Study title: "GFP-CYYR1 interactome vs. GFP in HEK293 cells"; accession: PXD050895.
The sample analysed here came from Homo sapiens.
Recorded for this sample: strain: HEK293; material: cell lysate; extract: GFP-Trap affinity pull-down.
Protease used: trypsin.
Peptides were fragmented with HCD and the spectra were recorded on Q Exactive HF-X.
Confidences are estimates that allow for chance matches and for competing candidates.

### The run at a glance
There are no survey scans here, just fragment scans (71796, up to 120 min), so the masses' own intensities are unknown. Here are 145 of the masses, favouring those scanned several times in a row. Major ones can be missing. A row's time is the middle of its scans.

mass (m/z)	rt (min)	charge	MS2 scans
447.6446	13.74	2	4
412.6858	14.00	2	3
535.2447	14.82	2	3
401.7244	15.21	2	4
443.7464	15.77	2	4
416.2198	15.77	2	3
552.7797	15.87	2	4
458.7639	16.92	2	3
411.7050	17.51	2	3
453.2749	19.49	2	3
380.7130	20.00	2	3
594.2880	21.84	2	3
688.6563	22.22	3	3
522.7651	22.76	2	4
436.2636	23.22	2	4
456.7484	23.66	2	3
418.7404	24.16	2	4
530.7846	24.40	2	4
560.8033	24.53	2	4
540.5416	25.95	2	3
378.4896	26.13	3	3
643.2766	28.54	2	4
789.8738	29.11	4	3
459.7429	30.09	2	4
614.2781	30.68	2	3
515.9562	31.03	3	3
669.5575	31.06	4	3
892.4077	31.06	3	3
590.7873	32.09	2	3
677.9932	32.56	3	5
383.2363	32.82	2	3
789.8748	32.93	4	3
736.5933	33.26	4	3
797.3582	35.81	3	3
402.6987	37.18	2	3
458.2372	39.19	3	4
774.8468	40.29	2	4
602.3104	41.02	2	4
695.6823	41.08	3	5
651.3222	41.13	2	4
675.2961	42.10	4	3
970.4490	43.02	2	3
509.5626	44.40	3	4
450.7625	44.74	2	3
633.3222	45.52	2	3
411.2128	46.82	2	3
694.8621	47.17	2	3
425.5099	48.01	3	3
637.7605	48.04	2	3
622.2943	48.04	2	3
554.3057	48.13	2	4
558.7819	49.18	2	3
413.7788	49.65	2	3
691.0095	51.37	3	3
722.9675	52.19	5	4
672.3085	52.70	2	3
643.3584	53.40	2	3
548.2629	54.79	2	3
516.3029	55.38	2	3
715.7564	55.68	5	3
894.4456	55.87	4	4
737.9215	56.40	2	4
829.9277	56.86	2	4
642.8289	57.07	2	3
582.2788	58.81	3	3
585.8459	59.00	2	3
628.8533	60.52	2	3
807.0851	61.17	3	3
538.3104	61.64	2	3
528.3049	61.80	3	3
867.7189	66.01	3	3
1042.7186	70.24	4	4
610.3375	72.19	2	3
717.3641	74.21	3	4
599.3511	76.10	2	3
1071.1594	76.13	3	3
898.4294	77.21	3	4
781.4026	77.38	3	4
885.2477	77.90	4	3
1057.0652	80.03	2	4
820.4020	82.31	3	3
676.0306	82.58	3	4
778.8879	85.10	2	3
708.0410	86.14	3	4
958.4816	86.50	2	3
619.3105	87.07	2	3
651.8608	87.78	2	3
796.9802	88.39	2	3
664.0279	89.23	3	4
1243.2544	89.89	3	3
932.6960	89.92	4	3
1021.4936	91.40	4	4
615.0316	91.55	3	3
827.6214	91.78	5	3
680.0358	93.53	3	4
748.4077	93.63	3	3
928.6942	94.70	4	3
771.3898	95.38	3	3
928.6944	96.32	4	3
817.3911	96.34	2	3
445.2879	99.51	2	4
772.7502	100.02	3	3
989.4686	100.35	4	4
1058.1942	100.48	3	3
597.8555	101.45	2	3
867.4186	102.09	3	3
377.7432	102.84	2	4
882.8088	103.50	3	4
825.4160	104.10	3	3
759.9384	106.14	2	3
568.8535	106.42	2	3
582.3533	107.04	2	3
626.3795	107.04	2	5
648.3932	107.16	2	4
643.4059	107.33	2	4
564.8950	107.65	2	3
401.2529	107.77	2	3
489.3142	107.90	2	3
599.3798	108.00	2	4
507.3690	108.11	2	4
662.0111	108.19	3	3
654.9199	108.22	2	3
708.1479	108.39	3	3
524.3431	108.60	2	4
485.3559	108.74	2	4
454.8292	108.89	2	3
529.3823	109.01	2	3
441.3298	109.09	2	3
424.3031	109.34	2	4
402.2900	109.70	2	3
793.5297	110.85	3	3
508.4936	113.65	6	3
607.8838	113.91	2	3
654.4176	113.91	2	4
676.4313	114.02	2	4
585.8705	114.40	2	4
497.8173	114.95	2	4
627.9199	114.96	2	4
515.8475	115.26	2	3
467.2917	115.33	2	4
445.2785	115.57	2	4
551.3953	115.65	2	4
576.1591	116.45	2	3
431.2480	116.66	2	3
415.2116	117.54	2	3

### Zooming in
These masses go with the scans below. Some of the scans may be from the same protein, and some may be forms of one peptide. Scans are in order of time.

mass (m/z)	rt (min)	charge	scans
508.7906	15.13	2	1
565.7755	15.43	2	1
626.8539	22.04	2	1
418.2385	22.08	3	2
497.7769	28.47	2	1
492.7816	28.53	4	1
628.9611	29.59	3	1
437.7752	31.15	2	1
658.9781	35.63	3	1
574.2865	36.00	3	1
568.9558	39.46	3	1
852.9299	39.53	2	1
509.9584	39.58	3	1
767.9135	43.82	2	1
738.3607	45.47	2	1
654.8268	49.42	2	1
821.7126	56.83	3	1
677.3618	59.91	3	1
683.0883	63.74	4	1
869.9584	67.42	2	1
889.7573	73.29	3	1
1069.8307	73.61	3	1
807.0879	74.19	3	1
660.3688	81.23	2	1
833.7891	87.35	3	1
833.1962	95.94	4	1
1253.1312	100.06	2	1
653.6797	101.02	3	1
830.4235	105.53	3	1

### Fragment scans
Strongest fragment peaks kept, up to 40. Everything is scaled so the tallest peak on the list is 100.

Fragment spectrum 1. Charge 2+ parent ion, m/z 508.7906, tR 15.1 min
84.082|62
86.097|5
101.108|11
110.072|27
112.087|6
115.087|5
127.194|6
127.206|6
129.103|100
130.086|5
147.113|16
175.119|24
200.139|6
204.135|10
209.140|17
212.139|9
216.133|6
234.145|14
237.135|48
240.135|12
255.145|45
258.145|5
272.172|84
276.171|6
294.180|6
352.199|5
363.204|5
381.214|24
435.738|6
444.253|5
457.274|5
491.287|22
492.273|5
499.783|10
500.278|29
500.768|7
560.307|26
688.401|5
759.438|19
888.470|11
Peptide candidates:
* KEAKPSATGK | 0.99
Source protein: G2/mitotic-specific cyclin-B1 (CCNB1, P14635)
What each peak is: 84.082 imm(K-NH3); 101.108 a1; 129.103 y1-H2O; 130.086 y1-NH3; 147.113 y1; 204.135 y2; 240.135 b2-H2O; 258.145 b2; 435.738 b9^2+; 457.274 b4; 499.783 p-H2O^2+; 500.278 p-NH3^2+; 560.307 y6; 688.401 y7; 759.438 y8

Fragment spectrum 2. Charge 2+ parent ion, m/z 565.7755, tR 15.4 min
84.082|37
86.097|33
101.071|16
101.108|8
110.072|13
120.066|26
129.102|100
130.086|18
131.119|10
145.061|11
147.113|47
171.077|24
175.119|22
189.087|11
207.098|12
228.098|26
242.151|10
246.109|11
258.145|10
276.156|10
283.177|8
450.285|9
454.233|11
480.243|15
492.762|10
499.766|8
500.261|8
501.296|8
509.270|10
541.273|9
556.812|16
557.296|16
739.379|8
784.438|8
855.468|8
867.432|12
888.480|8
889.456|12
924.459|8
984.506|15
Peptide candidates:
* GGGPGKSPTQGST | 0.99
Source protein: Mitotic-spindle organizing protein 2A (MZT2A, Q6P582)
What each peak is: 84.082 imm(K-NH3); 101.071 imm(Q); 101.108 imm(K); 120.066 y1; 189.087 y2-H2O; 207.098 y2; 246.109 y3-H2O; 480.243 y10^2+; 541.273 b7; 739.379 b9; 867.432 b10; 924.459 b11

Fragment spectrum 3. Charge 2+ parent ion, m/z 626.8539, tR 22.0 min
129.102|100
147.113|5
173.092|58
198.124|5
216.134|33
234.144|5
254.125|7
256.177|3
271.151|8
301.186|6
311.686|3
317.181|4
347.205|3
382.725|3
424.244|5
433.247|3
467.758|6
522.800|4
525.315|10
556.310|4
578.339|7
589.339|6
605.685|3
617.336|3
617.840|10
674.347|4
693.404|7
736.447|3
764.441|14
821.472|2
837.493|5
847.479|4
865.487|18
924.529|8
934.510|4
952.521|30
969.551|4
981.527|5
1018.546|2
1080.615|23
Peptide candidates:
* RVPTAPAATSKPG | 0.99
Source protein: G2/mitotic-specific cyclin-B1 (CCNB1, P14635)
What each peak is: 173.092 y2; 198.124 internal SK-H2O; 216.134 internal SK; 256.177 b2; 301.186 y3; 311.686 b6^2+; 317.181 internal TSK; 347.205 b7^2+; 382.725 b8^2+; 424.244 b9-H2O^2+; 433.247 b9^2+; 467.758 b10-H2O^2+; 525.315 b5; 556.310 internal PAATSK; 589.339 b12^2+; 693.404 b7; 736.447 a8; 764.441 b8; 837.493 a9; 847.479 b9-H2O; 865.487 b9; 924.529 a10; 934.510 b10-H2O; 952.521 b10; 1080.615 b11

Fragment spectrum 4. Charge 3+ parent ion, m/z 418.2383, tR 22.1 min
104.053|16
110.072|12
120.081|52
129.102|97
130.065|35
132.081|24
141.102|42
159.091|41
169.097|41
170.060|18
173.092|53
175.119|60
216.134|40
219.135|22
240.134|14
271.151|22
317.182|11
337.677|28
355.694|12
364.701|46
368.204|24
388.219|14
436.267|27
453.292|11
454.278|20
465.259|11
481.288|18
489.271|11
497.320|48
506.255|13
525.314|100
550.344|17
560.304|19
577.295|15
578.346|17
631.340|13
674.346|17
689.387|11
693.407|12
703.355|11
Same neutral mass as scan 3, at another charge and at about the same time. The peaks in common include that scan's b5, b7 and y2.
Peptide candidates:
* RVPTAPAATSKPG | 0.99
Source protein: G2/mitotic-specific cyclin-B1 (CCNB1, P14635)
What each peak is: 120.081 b2-NH3^2+; 173.092 y2; 240.134 internal APA; 317.182 internal TSK; 355.694 y8-H2O^2+; 364.701 y8^2+; 388.219 y4; 436.267 b4-H2O; 454.278 b4; 489.271 y5; 497.320 a5; 525.314 b5; 560.304 y6; 631.340 y7; 693.407 b7

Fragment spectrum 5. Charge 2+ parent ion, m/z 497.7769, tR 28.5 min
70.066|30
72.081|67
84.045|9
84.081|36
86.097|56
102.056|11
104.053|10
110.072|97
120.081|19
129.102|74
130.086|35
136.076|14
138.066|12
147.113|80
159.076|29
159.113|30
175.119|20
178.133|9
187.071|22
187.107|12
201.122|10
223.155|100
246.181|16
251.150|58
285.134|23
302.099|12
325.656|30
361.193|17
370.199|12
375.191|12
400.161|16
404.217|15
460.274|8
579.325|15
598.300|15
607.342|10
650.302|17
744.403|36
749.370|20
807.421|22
Peptide candidates:
* HIHFDVVK | 0.99
Source protein: Protein pelota homolog (PELO, Q9BRX2)
What each peak is: 72.081 imm(V); 84.081 imm(K-NH3); 86.097 imm(L/I); 110.072 imm(H); 120.081 imm(F); 129.102 y1-H2O; 130.086 y1-NH3; 147.113 y1; 223.155 a2; 246.181 y2; 251.150 b2; 285.134 internal HF; 325.656 b5^2+; 370.199 b3-H2O; 375.191 b6^2+; 400.161 internal HFD; 460.274 y4; 607.342 y5; 650.302 b5; 744.403 y6; 749.370 b6

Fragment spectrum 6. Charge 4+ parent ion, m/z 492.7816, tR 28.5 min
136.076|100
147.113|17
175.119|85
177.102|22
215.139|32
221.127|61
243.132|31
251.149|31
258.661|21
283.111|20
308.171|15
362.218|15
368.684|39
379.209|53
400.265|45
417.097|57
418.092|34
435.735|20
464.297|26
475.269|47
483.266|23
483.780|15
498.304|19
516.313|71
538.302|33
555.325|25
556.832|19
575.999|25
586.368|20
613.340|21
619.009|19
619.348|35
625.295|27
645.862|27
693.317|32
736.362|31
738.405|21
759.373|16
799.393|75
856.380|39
Peptide candidates:
* IELHGKPIEVEHSVPKR | 0.99
Source protein: Insulin-like growth factor 2 mRNA-binding protein 3 (IGF2BP3, O00425)
What each peak is: 175.119 y1; 215.139 a2; 243.132 b2; 308.171 internal LHG; 362.218 y6^2+; 400.265 y3; 475.269 b4-H2O; 538.302 y14^3+; 575.999 y15^3+; 586.368 y5; 619.009 y16^3+; 619.348 y16^3+ 13C; 645.862 y11^2+

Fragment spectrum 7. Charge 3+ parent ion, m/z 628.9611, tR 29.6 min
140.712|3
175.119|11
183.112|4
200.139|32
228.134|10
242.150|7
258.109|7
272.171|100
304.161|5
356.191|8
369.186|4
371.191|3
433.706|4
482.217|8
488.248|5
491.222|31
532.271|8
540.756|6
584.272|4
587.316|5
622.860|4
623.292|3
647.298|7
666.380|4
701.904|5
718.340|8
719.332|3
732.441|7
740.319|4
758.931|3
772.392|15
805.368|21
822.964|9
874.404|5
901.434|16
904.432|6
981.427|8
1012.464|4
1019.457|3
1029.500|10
Peptide candidates:
* HSRELNEDVSADVEER | 0.99
Source protein: Gem-associated protein 5 (GEMIN5, Q8TEQ6)
What each peak is: 175.119 y1; 304.161 y2; 369.186 b6^2+; 433.706 b7^2+; 482.217 b8-H2O^2+; 491.222 b8^2+; 532.271 y4; 540.756 b9^2+; 584.272 b10^2+; 623.292 p-NH3^3+; 647.298 y5; 718.340 y6; 805.368 y7; 874.404 y15^2+; 904.432 y8; 981.427 b8; 1019.457 y9
Probable second peptide in the scan: NLQEGQVTDPR/2 at m/z 628.82, with 228.134 b2; 272.171 y2; 356.191 b3; 488.248 y4; 587.316 y5; 772.392 y7; 901.434 y8; 1029.500 y9

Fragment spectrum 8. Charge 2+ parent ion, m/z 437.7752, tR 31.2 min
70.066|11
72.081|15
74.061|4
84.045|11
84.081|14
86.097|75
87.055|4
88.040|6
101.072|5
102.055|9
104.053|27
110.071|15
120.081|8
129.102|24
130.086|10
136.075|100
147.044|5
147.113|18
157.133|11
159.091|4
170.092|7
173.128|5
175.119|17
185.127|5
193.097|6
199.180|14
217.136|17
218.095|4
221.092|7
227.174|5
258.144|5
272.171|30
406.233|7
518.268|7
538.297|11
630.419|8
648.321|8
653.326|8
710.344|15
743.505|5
Peptide candidates:
* MLKEILK | 0.95
Source protein: 5'-3' exoribonuclease 1 (XRN1, Q8IZH2) (or a close relative)
What each peak is: 84.045 imm(E-H2O); 84.081 imm(K-NH3); 86.097 imm(L/I); 102.055 imm(E); 104.053 imm(M); 129.102 y1-H2O; 130.086 y1-NH3; 147.113 y1; 217.136 a2; 630.419 y5; 743.505 y6

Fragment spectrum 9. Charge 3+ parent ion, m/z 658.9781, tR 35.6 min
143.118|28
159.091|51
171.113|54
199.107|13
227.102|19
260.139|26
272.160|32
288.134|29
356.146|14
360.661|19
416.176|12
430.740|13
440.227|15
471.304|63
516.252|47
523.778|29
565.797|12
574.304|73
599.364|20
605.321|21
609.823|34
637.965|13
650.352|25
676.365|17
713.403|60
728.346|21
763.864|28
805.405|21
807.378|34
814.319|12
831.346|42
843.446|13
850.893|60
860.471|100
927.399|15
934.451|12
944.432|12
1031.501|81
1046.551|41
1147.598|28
Peptide candidates:
* DSEKENQIPEEAGSSGLGK | 0.90
Source protein: PCNA-associated factor (PCLAF, Q15004)
What each peak is: 356.146 internal PEE; 416.176 b7^2+; 516.252 y11^2+; 605.321 y7; 676.365 y8; 805.405 y9; 814.319 b7-NH3; 831.346 b7; 927.399 b8-NH3; 934.451 y10; 944.432 b8; 1031.501 y11

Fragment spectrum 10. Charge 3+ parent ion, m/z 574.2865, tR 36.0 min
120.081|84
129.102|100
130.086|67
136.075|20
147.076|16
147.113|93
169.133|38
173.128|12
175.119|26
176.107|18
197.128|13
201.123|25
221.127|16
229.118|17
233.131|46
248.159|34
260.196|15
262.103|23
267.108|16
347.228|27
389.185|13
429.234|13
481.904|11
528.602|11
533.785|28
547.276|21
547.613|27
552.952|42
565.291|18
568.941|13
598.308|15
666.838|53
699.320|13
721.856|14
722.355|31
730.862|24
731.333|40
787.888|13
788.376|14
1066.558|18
Peptide candidates:
* M[Oxidation]LQHEPDRAFYGLK | 0.90
Source protein: Protein pelota homolog (PELO, Q9BRX2)
What each peak is: 120.081 imm(F); 129.102 y1-H2O; 130.086 y1-NH3; 136.075 imm(Y); 147.113 y1; 197.128 b2-CH4SO; 233.131 a2; 260.196 y2; 267.108 internal HE; 389.185 b3; 533.785 y9^2+; 552.952 p-CH4SO^3+; 598.308 y10^2+; 666.838 y11^2+; 721.856 y12-H2O^2+; 722.355 y12-NH3^2+; 730.862 y12^2+; 731.333 b12^2+; 1066.558 y9

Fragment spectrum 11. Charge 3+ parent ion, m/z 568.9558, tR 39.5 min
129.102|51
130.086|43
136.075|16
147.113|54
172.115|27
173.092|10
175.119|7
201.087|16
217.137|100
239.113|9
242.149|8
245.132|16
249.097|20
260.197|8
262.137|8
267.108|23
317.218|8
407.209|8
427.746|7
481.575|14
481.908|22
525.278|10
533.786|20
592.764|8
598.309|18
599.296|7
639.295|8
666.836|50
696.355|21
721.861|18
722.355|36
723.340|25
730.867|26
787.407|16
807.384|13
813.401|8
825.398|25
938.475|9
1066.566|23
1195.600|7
Compared with scan 10, this peptide measures about 15.99 Da lighter. Recurring here: scan 10's y1, y2, y9, y9^2+, y10^2+, y11^2+ and y12^2+. Shifted by that mass, divided by the ion's charge: that scan's b12^2+ to 723.340.
Peptide candidates:
* MLQHEPDRAFYGLK | 0.99
Source protein: Protein pelota homolog (PELO, Q9BRX2)
What each peak is: 129.102 y1-H2O; 130.086 y1-NH3; 136.075 imm(Y); 147.113 y1; 217.137 a2; 239.113 internal HE-CO; 242.149 internal LQ; 245.132 b2; 249.097 internal HE-H2O; 260.197 y2; 267.108 internal HE; 317.218 y3; 427.746 y7^2+; 525.278 y9-NH3^2+; 533.786 y9^2+; 598.309 y10^2+; 639.295 b5; 666.836 y11^2+; 721.861 y12-H2O^2+; 722.355 y12-NH3^2+; 723.340 b12^2+; 730.867 y12^2+; 787.407 y13^2+; 1066.566 y9; 1195.600 y10

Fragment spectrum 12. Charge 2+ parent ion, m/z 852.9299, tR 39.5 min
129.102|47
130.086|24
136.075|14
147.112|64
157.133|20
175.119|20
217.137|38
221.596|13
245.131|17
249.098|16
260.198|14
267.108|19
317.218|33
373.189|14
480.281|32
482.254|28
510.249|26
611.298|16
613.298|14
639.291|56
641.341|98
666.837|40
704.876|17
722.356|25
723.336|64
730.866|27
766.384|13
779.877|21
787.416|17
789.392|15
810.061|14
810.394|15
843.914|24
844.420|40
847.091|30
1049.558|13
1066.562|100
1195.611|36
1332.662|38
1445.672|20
The same neutral mass as scan 11, at another charge and at about the same time. The peaks in common include that scan's y1, y2, y3, y9, y10, y11^2+, y12^2+ and y13^2+.
Peptide candidates:
* MLQHEPDRAFYGLK | 0.99
Source protein: Protein pelota homolog (PELO, Q9BRX2)
What each peak is: 129.102 y1-H2O; 130.086 y1-NH3; 136.075 imm(Y); 147.112 y1; 217.137 a2; 245.131 b2; 249.098 internal HE-H2O; 260.198 y2; 267.108 internal HE; 317.218 y3; 373.189 b3; 480.281 y4; 482.254 a4; 510.249 b4; 611.298 a5; 613.298 b10^2+; 639.291 b5; 666.837 y11^2+; 722.356 y12-NH3^2+; 723.336 b12^2+; 730.866 y12^2+; 779.877 b13^2+; 787.416 y13^2+; 843.914 p-H2O^2+; 844.420 p-NH3^2+; 1066.562 y9; 1195.611 y10; 1332.662 y11; 1445.672 b12

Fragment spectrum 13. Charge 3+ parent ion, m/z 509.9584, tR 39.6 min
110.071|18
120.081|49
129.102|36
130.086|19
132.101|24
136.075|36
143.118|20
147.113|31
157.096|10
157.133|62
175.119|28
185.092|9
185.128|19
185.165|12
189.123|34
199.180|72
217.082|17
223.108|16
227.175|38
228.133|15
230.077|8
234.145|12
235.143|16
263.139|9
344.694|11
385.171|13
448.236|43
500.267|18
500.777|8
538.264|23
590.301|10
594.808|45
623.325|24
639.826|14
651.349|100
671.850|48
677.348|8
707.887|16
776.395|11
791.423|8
Peptide candidates:
* LLLLTNGDRQTQR | 0.99
Source protein: N-acylneuraminate-9-phosphatase (NANP, Q8TBE9)
What each peak is: 175.119 y1; 199.180 a2; 227.175 b2; 344.694 y5^2+; 538.264 y9^2+; 594.808 y10^2+; 651.349 y11^2+; 707.887 y12^2+

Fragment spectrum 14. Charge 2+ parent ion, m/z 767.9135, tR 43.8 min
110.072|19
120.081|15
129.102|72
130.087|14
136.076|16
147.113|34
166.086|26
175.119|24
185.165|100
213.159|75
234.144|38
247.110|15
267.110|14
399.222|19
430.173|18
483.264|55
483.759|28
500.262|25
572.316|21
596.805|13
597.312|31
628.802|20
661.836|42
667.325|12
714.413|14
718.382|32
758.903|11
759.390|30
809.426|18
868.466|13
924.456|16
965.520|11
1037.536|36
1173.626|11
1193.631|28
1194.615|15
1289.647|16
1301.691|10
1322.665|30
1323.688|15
Peptide candidates:
* VLEGVIDRYQQSK | 0.99
Source protein: E3 ubiquitin-protein ligase TRIM9 (TRIM9, Q9C026)
What each peak is: 129.102 y1-H2O; 130.087 y1-NH3; 136.076 imm(Y); 147.113 y1; 185.165 a2; 213.159 b2; 234.144 y2; 399.222 b4; 597.312 y10^2+; 661.836 y11^2+; 718.382 y12^2+; 758.903 p-H2O^2+; 759.390 p-NH3^2+; 809.426 y6; 924.456 y7; 1037.536 y8; 1173.626 b10; 1193.631 y10; 1301.691 b11; 1322.665 y11

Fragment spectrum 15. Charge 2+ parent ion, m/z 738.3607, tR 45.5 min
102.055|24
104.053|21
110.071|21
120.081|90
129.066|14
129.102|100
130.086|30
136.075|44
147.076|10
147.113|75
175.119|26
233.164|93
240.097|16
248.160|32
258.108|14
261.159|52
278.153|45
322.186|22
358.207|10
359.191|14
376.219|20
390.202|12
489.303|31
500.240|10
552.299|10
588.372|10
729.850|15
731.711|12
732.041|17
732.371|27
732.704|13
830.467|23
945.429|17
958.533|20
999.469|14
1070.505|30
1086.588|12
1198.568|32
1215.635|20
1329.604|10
Peptide candidates:
* AGEDLEREVAQMK | 0.99
Source protein: UPF0449 protein C19orf25 (C19orf25, Q9UFG5)
What each peak is: 102.055 imm(E); 104.053 imm(M); 129.066 b2; 129.102 y1-H2O; 130.086 y1-NH3; 147.113 y1; 240.097 b3-H2O; 258.108 b3; 278.153 y2; 500.240 b9^2+; 552.299 y9^2+; 729.850 p-NH3^2+; 999.469 b9; 1070.505 b10; 1198.568 b11; 1329.604 b12
Probable second peptide in the scan: FLEQQNQVLQTK/2 at m/z 738.40, with 248.160 y2; 261.159 b2; 376.219 y3; 390.202 b3; 489.303 y4; 588.372 y5; 830.467 y7; 958.533 y8; 1086.588 y9; 1215.635 y10

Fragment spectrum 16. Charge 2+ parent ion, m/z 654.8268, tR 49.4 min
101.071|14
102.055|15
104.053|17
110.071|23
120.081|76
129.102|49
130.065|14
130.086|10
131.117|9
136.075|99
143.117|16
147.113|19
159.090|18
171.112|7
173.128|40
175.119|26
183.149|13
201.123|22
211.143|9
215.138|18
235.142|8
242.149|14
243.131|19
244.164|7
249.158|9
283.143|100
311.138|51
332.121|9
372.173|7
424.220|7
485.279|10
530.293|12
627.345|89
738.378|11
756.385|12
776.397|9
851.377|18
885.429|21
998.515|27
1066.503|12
Peptide candidates:
* FYLEEPPGTQK | 0.99
Source protein: 5'-3' exoribonuclease 1 (XRN1, Q8IZH2)
What each peak is: 101.071 imm(Q); 102.055 imm(E); 120.081 imm(F); 129.102 y1-H2O; 130.086 y1-NH3; 136.075 imm(Y); 147.113 y1; 215.138 internal LE-CO; 243.131 internal LE; 283.143 a2; 311.138 b2; 372.173 internal LEE; 424.220 b3; 530.293 y5; 627.345 y6; 738.378 y7-H2O; 756.385 y7; 885.429 y8; 998.515 y9

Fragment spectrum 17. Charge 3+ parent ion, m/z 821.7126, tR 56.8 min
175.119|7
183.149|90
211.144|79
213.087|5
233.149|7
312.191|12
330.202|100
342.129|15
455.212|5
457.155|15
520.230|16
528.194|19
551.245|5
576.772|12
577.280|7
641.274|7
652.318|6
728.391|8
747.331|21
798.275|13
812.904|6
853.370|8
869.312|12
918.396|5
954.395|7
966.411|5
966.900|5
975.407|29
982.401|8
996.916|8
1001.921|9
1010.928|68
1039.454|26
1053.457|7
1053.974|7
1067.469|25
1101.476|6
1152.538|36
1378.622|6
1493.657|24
Peptide candidates:
* HRATGEGGASDLPEDPDEDAIPIT | 0.90
Source protein: E3 ubiquitin-protein ligase RNF113A (RNF113A, O15541)
What each peak is: 183.149 internal LP-CO; 211.144 internal LP; 213.087 internal DP; 233.149 y2; 312.191 y3-H2O; 330.202 y3; 342.129 internal PED; 455.212 internal DLPE; 457.155 internal EDPD; 520.230 b11^2+; 528.194 internal PDEDA; 576.772 b12^2+; 641.274 internal PDEDAI; 652.318 b6; 747.331 b15^2+; 853.370 b17^2+; 966.411 b19-H2O^2+; 966.900 b19-NH3^2+; 975.407 b19^2+; 1001.921 b20-H2O^2+; 1010.928 b20^2+; 1039.454 b11; 1067.469 b21^2+; 1152.538 b12; 1378.622 b14; 1493.657 b15

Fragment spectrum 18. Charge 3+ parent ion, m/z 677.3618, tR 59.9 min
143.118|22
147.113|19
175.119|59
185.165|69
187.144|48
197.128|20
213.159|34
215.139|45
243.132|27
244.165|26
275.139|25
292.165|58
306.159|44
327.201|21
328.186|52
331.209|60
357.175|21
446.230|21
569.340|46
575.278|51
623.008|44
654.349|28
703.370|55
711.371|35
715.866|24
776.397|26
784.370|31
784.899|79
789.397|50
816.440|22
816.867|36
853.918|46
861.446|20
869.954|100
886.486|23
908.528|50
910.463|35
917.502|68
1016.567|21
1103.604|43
Peptide candidates:
* YKGIFNGFSVTLKEDGVR | 0.99
Source protein: Solute carrier family 25 member 3 (SLC25A3, Q00325)
What each peak is: 175.119 y1; 187.144 internal TL-CO; 197.128 internal TL-H2O; 215.139 internal TL; 275.139 b2-NH3; 292.165 b2; 331.209 y3; 446.230 y4; 575.278 y5; 623.008 y17^3+; 654.349 y12^2+; 703.370 y6; 711.371 y13^2+; 776.397 y14-NH3^2+; 784.899 y14^2+; 861.446 y16-NH3^2+; 869.954 y16^2+; 917.502 y8; 1016.567 y9; 1103.604 y10

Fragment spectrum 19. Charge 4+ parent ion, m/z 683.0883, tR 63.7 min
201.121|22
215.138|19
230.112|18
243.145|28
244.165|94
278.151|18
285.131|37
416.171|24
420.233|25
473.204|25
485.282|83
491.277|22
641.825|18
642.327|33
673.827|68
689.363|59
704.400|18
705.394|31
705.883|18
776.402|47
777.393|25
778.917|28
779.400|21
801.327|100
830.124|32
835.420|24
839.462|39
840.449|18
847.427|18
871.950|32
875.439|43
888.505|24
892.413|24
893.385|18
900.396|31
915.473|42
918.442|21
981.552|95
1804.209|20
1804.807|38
Peptide candidates:
* FHMVDGNVSGEFTDLVPEKHIVMK | 0.90
Source protein: Activator of 90 kDa heat shock protein ATPase homolog 1 (AHSA1, O95433)
What each peak is: 278.151 y2; 285.131 b2; 416.171 b3; 491.277 y8^2+; 704.400 internal PEKHIV; 705.394 y12^2+; 778.917 y13^2+; 801.327 b7; 871.950 y15^2+; 900.396 b8; 915.473 y16^2+; 981.552 y8

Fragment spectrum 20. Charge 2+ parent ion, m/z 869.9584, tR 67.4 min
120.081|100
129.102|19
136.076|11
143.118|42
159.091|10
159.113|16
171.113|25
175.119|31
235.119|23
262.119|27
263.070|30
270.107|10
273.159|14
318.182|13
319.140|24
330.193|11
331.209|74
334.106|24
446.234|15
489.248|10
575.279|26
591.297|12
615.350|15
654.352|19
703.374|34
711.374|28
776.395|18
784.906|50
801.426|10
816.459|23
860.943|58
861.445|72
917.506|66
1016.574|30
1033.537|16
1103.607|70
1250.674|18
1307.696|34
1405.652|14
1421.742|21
Relative to scan 18, the neutral mass is about 291.16 Da lighter. Recurring here: scan 18's y5, y6, y8, y9, y10, y12^2+, y13^2+ and y14^2+.
Peptide candidates:
* GIFNGFSVTLKEDGVR | 0.99
Source protein: Solute carrier family 25 member 3 (SLC25A3, Q00325)
What each peak is: 120.081 imm(F); 143.118 a2; 171.113 b2; 175.119 y1; 262.119 internal FN; 318.182 b3; 319.140 internal FNG; 331.209 y3; 446.234 y4; 489.248 b5; 575.279 y5; 654.352 y12^2+; 703.374 y6; 711.374 y13^2+; 776.395 y14-NH3^2+; 784.906 y14^2+; 816.459 y7; 861.445 p-NH3^2+; 917.506 y8; 1016.574 y9; 1103.607 y10; 1250.674 y11; 1307.696 y12; 1421.742 y13

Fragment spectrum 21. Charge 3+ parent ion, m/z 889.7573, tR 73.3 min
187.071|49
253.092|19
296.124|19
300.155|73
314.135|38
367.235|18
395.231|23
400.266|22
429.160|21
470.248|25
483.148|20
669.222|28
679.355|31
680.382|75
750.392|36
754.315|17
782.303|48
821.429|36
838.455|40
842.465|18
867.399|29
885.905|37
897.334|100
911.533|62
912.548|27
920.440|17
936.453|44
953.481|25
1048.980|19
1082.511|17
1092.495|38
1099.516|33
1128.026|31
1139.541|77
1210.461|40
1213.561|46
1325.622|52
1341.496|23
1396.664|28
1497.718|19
Peptide candidates:
* EGLLASGAEGGDLTAWGEDGTPLGHTR | 0.99
Source protein: WD repeat-containing protein 53 (WDR53, Q7Z5U6)
What each peak is: 187.071 b2; 300.155 b3; 395.231 b4-H2O; 470.248 y4; 680.382 y6; 821.429 y8-NH3; 838.455 y8; 920.440 y18^2+; 936.453 y9-NH3; 953.481 y9; 1048.980 y21^2+; 1082.511 y10; 1092.495 y22^2+; 1128.026 y23^2+; 1139.541 y11; 1325.622 y12; 1396.664 y13; 1497.718 y14

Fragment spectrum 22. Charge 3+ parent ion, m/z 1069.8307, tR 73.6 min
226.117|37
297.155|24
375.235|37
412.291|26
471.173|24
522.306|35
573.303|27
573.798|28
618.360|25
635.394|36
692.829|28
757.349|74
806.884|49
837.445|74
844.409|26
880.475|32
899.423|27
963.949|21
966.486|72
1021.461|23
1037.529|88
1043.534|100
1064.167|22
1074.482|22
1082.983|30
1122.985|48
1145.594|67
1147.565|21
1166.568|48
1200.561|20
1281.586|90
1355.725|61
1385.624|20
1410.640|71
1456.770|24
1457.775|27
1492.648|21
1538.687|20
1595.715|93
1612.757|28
Peptide candidates:
* KALVLDCHYPEDEVGQEDEAESDIFSIR | 0.99
Source protein: Complement component 1 Q subcomponent-binding protein, mitochondrial (C1QBP, Q07021)
What each peak is: 375.235 y3; 412.291 b4; 471.173 internal PEDE; 522.306 y4; 618.360 y5-NH3; 635.394 y5; 692.829 b12^2+; 757.349 b13^2+; 806.884 b14^2+; 837.445 y7; 880.475 b8; 899.423 b16^2+; 963.949 b17^2+; 966.486 y8; 1021.461 b18^2+; 1037.529 y9; 1043.534 b9; 1064.167 p-NH3^3+; 1074.482 y19-NH3^2+; 1082.983 y19^2+; 1166.568 y10; 1281.586 y11; 1410.640 y12; 1538.687 y13; 1595.715 y14; 1612.757 b14

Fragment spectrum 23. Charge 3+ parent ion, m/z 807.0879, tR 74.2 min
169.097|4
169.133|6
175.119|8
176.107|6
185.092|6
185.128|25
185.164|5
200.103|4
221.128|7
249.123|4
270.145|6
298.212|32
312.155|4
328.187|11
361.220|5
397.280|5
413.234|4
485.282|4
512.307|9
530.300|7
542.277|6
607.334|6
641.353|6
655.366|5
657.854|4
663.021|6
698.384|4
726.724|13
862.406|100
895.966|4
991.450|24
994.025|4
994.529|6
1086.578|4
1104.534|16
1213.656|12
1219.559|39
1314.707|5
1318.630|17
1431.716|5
Peptide candidates:
* FTPSPVDFTITPETLQNVKER | 0.90
Source protein: Vacuolar protein sorting-associated protein 26C (VPS26C, O14972)
What each peak is: 175.119 y1; 221.128 a2; 249.123 b2; 485.282 y8-H2O^2+; 607.334 y10^2+; 657.854 y11^2+; 895.966 y15^2+; 994.025 y17^2+; 994.529 y17^2+ 13C; 1213.656 y10; 1314.707 y11

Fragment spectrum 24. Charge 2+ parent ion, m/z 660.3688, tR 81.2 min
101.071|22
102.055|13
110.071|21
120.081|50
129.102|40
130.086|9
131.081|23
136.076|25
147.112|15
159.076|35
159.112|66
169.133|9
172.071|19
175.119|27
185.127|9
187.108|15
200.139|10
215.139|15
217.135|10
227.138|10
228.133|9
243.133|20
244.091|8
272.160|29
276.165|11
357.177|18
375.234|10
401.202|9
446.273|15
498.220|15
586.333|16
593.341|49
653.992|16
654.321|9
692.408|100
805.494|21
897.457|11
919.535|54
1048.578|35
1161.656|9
Peptide candidates:
* SALENIVFAVTR | 0.99
Source protein: All trans-polyprenyl-diphosphate synthase PDSS2 (PDSS2, Q86YH6)
What each peak is: 102.055 imm(E); 120.081 imm(F); 131.081 a2; 159.076 b2; 175.119 y1; 185.127 internal AL; 200.139 internal NI-CO; 215.139 internal LE-CO; 228.133 internal NI; 243.133 internal LE; 244.091 internal EN; 272.160 b3; 276.165 y2; 357.177 internal LEN; 375.234 y3; 401.202 b4; 446.273 y4; 498.220 b5-NH3; 593.341 y5; 692.408 y6; 805.494 y7; 919.535 y8; 1048.578 y9; 1161.656 y10

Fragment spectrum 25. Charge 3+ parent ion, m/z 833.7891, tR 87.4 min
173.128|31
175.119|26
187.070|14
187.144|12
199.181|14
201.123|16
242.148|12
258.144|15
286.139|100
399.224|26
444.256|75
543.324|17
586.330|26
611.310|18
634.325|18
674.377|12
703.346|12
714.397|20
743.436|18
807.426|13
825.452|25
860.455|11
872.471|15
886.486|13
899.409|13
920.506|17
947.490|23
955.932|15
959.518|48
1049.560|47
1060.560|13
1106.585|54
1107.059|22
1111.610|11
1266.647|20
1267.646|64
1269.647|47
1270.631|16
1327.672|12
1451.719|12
Peptide candidates:
* LRPEDPVLKDLYLSWGTVLER | 0.90
Source protein: Gem-associated protein 5 (GEMIN5, Q8TEQ6)
What each peak is: 175.119 y1; 258.144 internal GTV; 399.224 y3-H2O; 611.310 b5; 674.377 y6; 807.426 b7; 860.455 y7; 920.506 b8; 947.490 y8; 1060.560 y9; 1106.585 y19-H2O^2+; 1107.059 y19-NH3^2+; 1451.719 y12
Probable second peptide in the scan: DAVLYFSESLVPTAR/2 at m/z 834.43, with 187.070 b2; 286.139 b3; 543.324 y5; 743.436 y7; 872.471 y8

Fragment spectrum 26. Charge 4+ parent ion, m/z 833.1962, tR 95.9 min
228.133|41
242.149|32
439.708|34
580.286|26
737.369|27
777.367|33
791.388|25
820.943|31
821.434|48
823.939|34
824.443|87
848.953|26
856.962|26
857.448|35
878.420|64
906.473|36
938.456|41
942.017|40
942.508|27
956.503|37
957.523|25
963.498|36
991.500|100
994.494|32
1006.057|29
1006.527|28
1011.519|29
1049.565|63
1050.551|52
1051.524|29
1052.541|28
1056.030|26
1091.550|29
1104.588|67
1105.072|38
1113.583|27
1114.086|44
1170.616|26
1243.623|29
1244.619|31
Peptide candidates:
* RFEFPNSLIQSQAVGHLIAAVLKENGFSEK | 0.90
Source protein: Focadhesin (FOCAD, Q5VW36)
What each peak is: 228.133 internal AVG; 242.149 internal IQ; 439.708 b7^2+; 580.286 b4; 791.388 b6; 856.962 y16^2+; 878.420 b7; 906.473 b16^2+; 938.456 y8; 942.017 y18^2+; 963.498 a8; 991.500 b8; 1006.057 y19^2+; 1049.565 y20^2+; 1051.524 y9; 1104.588 b9; 1105.072 y21-NH3^2+; 1113.583 y21^2+; 1114.086 y21^2+ 13C

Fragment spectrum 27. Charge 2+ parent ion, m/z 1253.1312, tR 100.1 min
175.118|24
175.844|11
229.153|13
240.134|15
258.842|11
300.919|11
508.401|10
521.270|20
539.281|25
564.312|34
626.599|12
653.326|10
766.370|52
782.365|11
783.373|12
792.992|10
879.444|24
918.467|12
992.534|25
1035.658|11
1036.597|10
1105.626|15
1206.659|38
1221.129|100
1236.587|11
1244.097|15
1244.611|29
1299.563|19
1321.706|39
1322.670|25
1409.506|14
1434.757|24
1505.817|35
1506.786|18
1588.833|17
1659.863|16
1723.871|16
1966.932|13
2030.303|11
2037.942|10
Peptide candidates:
* [Gln->pyro-Glu]-QVEKANEAM[Oxidation]AIDTLLISDELFR | 0.99
Source protein: Protein pelota homolog (PELO, Q9BRX2)
What each peak is: 175.118 y1; 521.270 b5-H2O; 539.281 b5; 564.312 y4; 653.326 b6; 766.370 y6; 782.365 b7; 879.444 y7; 918.467 y16-NH3^2+; 992.534 y8; 1105.626 y9; 1206.659 y10; 1221.129 p-CH4SO^2+; 1244.611 p-NH3^2+; 1299.563 b12; 1321.706 y11; 1434.757 y12; 1505.817 y13; 1723.871 y15

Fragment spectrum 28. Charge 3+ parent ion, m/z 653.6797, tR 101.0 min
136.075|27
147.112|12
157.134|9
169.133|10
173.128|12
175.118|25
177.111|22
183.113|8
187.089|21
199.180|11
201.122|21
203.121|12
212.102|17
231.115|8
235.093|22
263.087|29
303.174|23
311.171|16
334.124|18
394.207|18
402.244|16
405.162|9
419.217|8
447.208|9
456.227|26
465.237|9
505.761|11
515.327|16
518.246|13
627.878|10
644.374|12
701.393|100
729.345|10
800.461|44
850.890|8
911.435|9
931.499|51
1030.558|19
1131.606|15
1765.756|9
Peptide candidates:
* MMAIAPNVTVMVGELVGAR | 0.99
Source protein: Nucleolar protein 58 (NOP58, Q9Y2X3)
What each peak is: 173.128 internal VT-CO; 175.118 y1; 183.113 internal VT-H2O; 201.122 internal VT; 203.121 internal VM-CO; 212.102 internal PN; 231.115 internal VM; 235.093 a2; 263.087 b2; 303.174 y3; 311.171 internal PNV; 334.124 b3; 402.244 y4; 447.208 b4; 515.327 y5; 518.246 b5; 644.374 y6; 701.393 y7; 729.345 b7; 800.461 y8; 931.499 y9; 1030.558 y10; 1131.606 y11

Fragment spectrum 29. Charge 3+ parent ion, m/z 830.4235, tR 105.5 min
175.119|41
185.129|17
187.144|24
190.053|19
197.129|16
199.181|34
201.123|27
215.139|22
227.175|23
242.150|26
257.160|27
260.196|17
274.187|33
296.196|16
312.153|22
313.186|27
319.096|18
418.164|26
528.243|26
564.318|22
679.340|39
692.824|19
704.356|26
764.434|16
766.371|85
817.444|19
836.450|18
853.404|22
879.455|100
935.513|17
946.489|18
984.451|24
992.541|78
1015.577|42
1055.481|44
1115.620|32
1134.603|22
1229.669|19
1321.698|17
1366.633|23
Against scan 27, this peptide measures about 16.00 Da lighter. Recurring here: that scan's y1, y4, y6, y7, y8 and y11.
Peptide candidates:
* [Gln->pyro-Glu]-QVEKANEAMAIDTLLISDELFR | 0.99
Source protein: Protein pelota homolog (PELO, Q9BRX2)
What each peak is: 175.119 y1; 185.129 internal AI; 187.144 internal TL-CO; 197.129 internal TL-H2O; 199.181 internal LL-CO; 201.123 internal IS; 215.139 internal TL; 227.175 internal LL; 312.153 a3; 528.243 b10^2+; 564.318 y4; 679.340 y5; 692.824 b13^2+; 766.371 y6; 853.404 b8; 879.455 y7; 984.451 b9; 992.541 y8; 1055.481 b10; 1321.698 y11; 1366.633 b13-H2O

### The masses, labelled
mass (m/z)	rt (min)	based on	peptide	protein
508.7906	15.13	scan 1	KEAKPSATGK	CCNB1
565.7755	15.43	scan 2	GGGPGKSPTQGST	MZT2A
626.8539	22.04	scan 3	RVPTAPAATSKPG	CCNB1
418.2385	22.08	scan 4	RVPTAPAATSKPG	CCNB1
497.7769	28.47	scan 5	HIHFDVVK	PELO
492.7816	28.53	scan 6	IELHGKPIEVEHSVPKR	IGF2BP3
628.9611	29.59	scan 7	HSRELNEDVSADVEER	GEMIN5
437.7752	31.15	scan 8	MLKEILK	XRN1 (or a close relative)
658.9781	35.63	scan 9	DSEKENQIPEEAGSSGLGK	PCLAF
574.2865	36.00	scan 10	M[Oxidation]LQHEPDRAFYGLK	PELO
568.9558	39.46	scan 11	MLQHEPDRAFYGLK	PELO
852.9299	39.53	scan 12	MLQHEPDRAFYGLK	PELO
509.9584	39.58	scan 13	LLLLTNGDRQTQR	NANP
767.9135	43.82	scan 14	VLEGVIDRYQQSK	TRIM9
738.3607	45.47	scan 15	AGEDLEREVAQMK	C19orf25
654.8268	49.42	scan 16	FYLEEPPGTQK	XRN1
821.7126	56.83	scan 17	HRATGEGGASDLPEDPDEDAIPIT	RNF113A
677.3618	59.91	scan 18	YKGIFNGFSVTLKEDGVR	SLC25A3
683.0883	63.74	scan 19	FHMVDGNVSGEFTDLVPEKHIVMK	AHSA1
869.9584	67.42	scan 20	GIFNGFSVTLKEDGVR	SLC25A3
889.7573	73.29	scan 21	EGLLASGAEGGDLTAWGEDGTPLGHTR	WDR53
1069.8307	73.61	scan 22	KALVLDCHYPEDEVGQEDEAESDIFSIR	C1QBP
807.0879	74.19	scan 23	FTPSPVDFTITPETLQNVKER	VPS26C
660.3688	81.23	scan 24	SALENIVFAVTR	PDSS2
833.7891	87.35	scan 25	LRPEDPVLKDLYLSWGTVLER	GEMIN5
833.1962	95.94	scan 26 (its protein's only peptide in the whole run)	RFEFPNSLIQSQAVGHLIAAVLKENGFSEK	FOCAD (rests on one peptide)
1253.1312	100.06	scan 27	[Gln->pyro-Glu]-QVEKANEAM[Oxidation]AIDTLLISDELFR	PELO
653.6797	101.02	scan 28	MMAIAPNVTVMVGELVGAR	NOP58
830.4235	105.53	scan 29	[Gln->pyro-Glu]-QVEKANEAMAIDTLLISDELFR	PELO

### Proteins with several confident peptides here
- Scans 1, 3 and 4: 2 peptides of G2/mitotic-specific cyclin-B1 (CCNB1, P14635). These scans cover residues 26-38 and 64-73 of its 433 residues.
- Scans 5, 10, 11, 12, 27 and 29: 3 peptides of Protein pelota homolog (PELO, Q9BRX2). These scans cover residues 196-203 and 284-319 of its 385 residues.
- Scans 7 and 25: 2 peptides of Gem-associated protein 5 (GEMIN5, Q8TEQ6). These scans cover residues 875-890 and 1015-1035 of its 1508 residues.
- Scans 8 and 16: 2 peptides of 5'-3' exoribonuclease 1 (XRN1, Q8IZH2). These scans cover residues 737-747 and 1358-1364 of its 1706 residues. 1 of the peptides could also come from a close relative.
- Scans 18 and 20: 2 peptides of Solute carrier family 25 member 3 (SLC25A3, Q00325). These scans cover residues 100-117 of its 362 residues.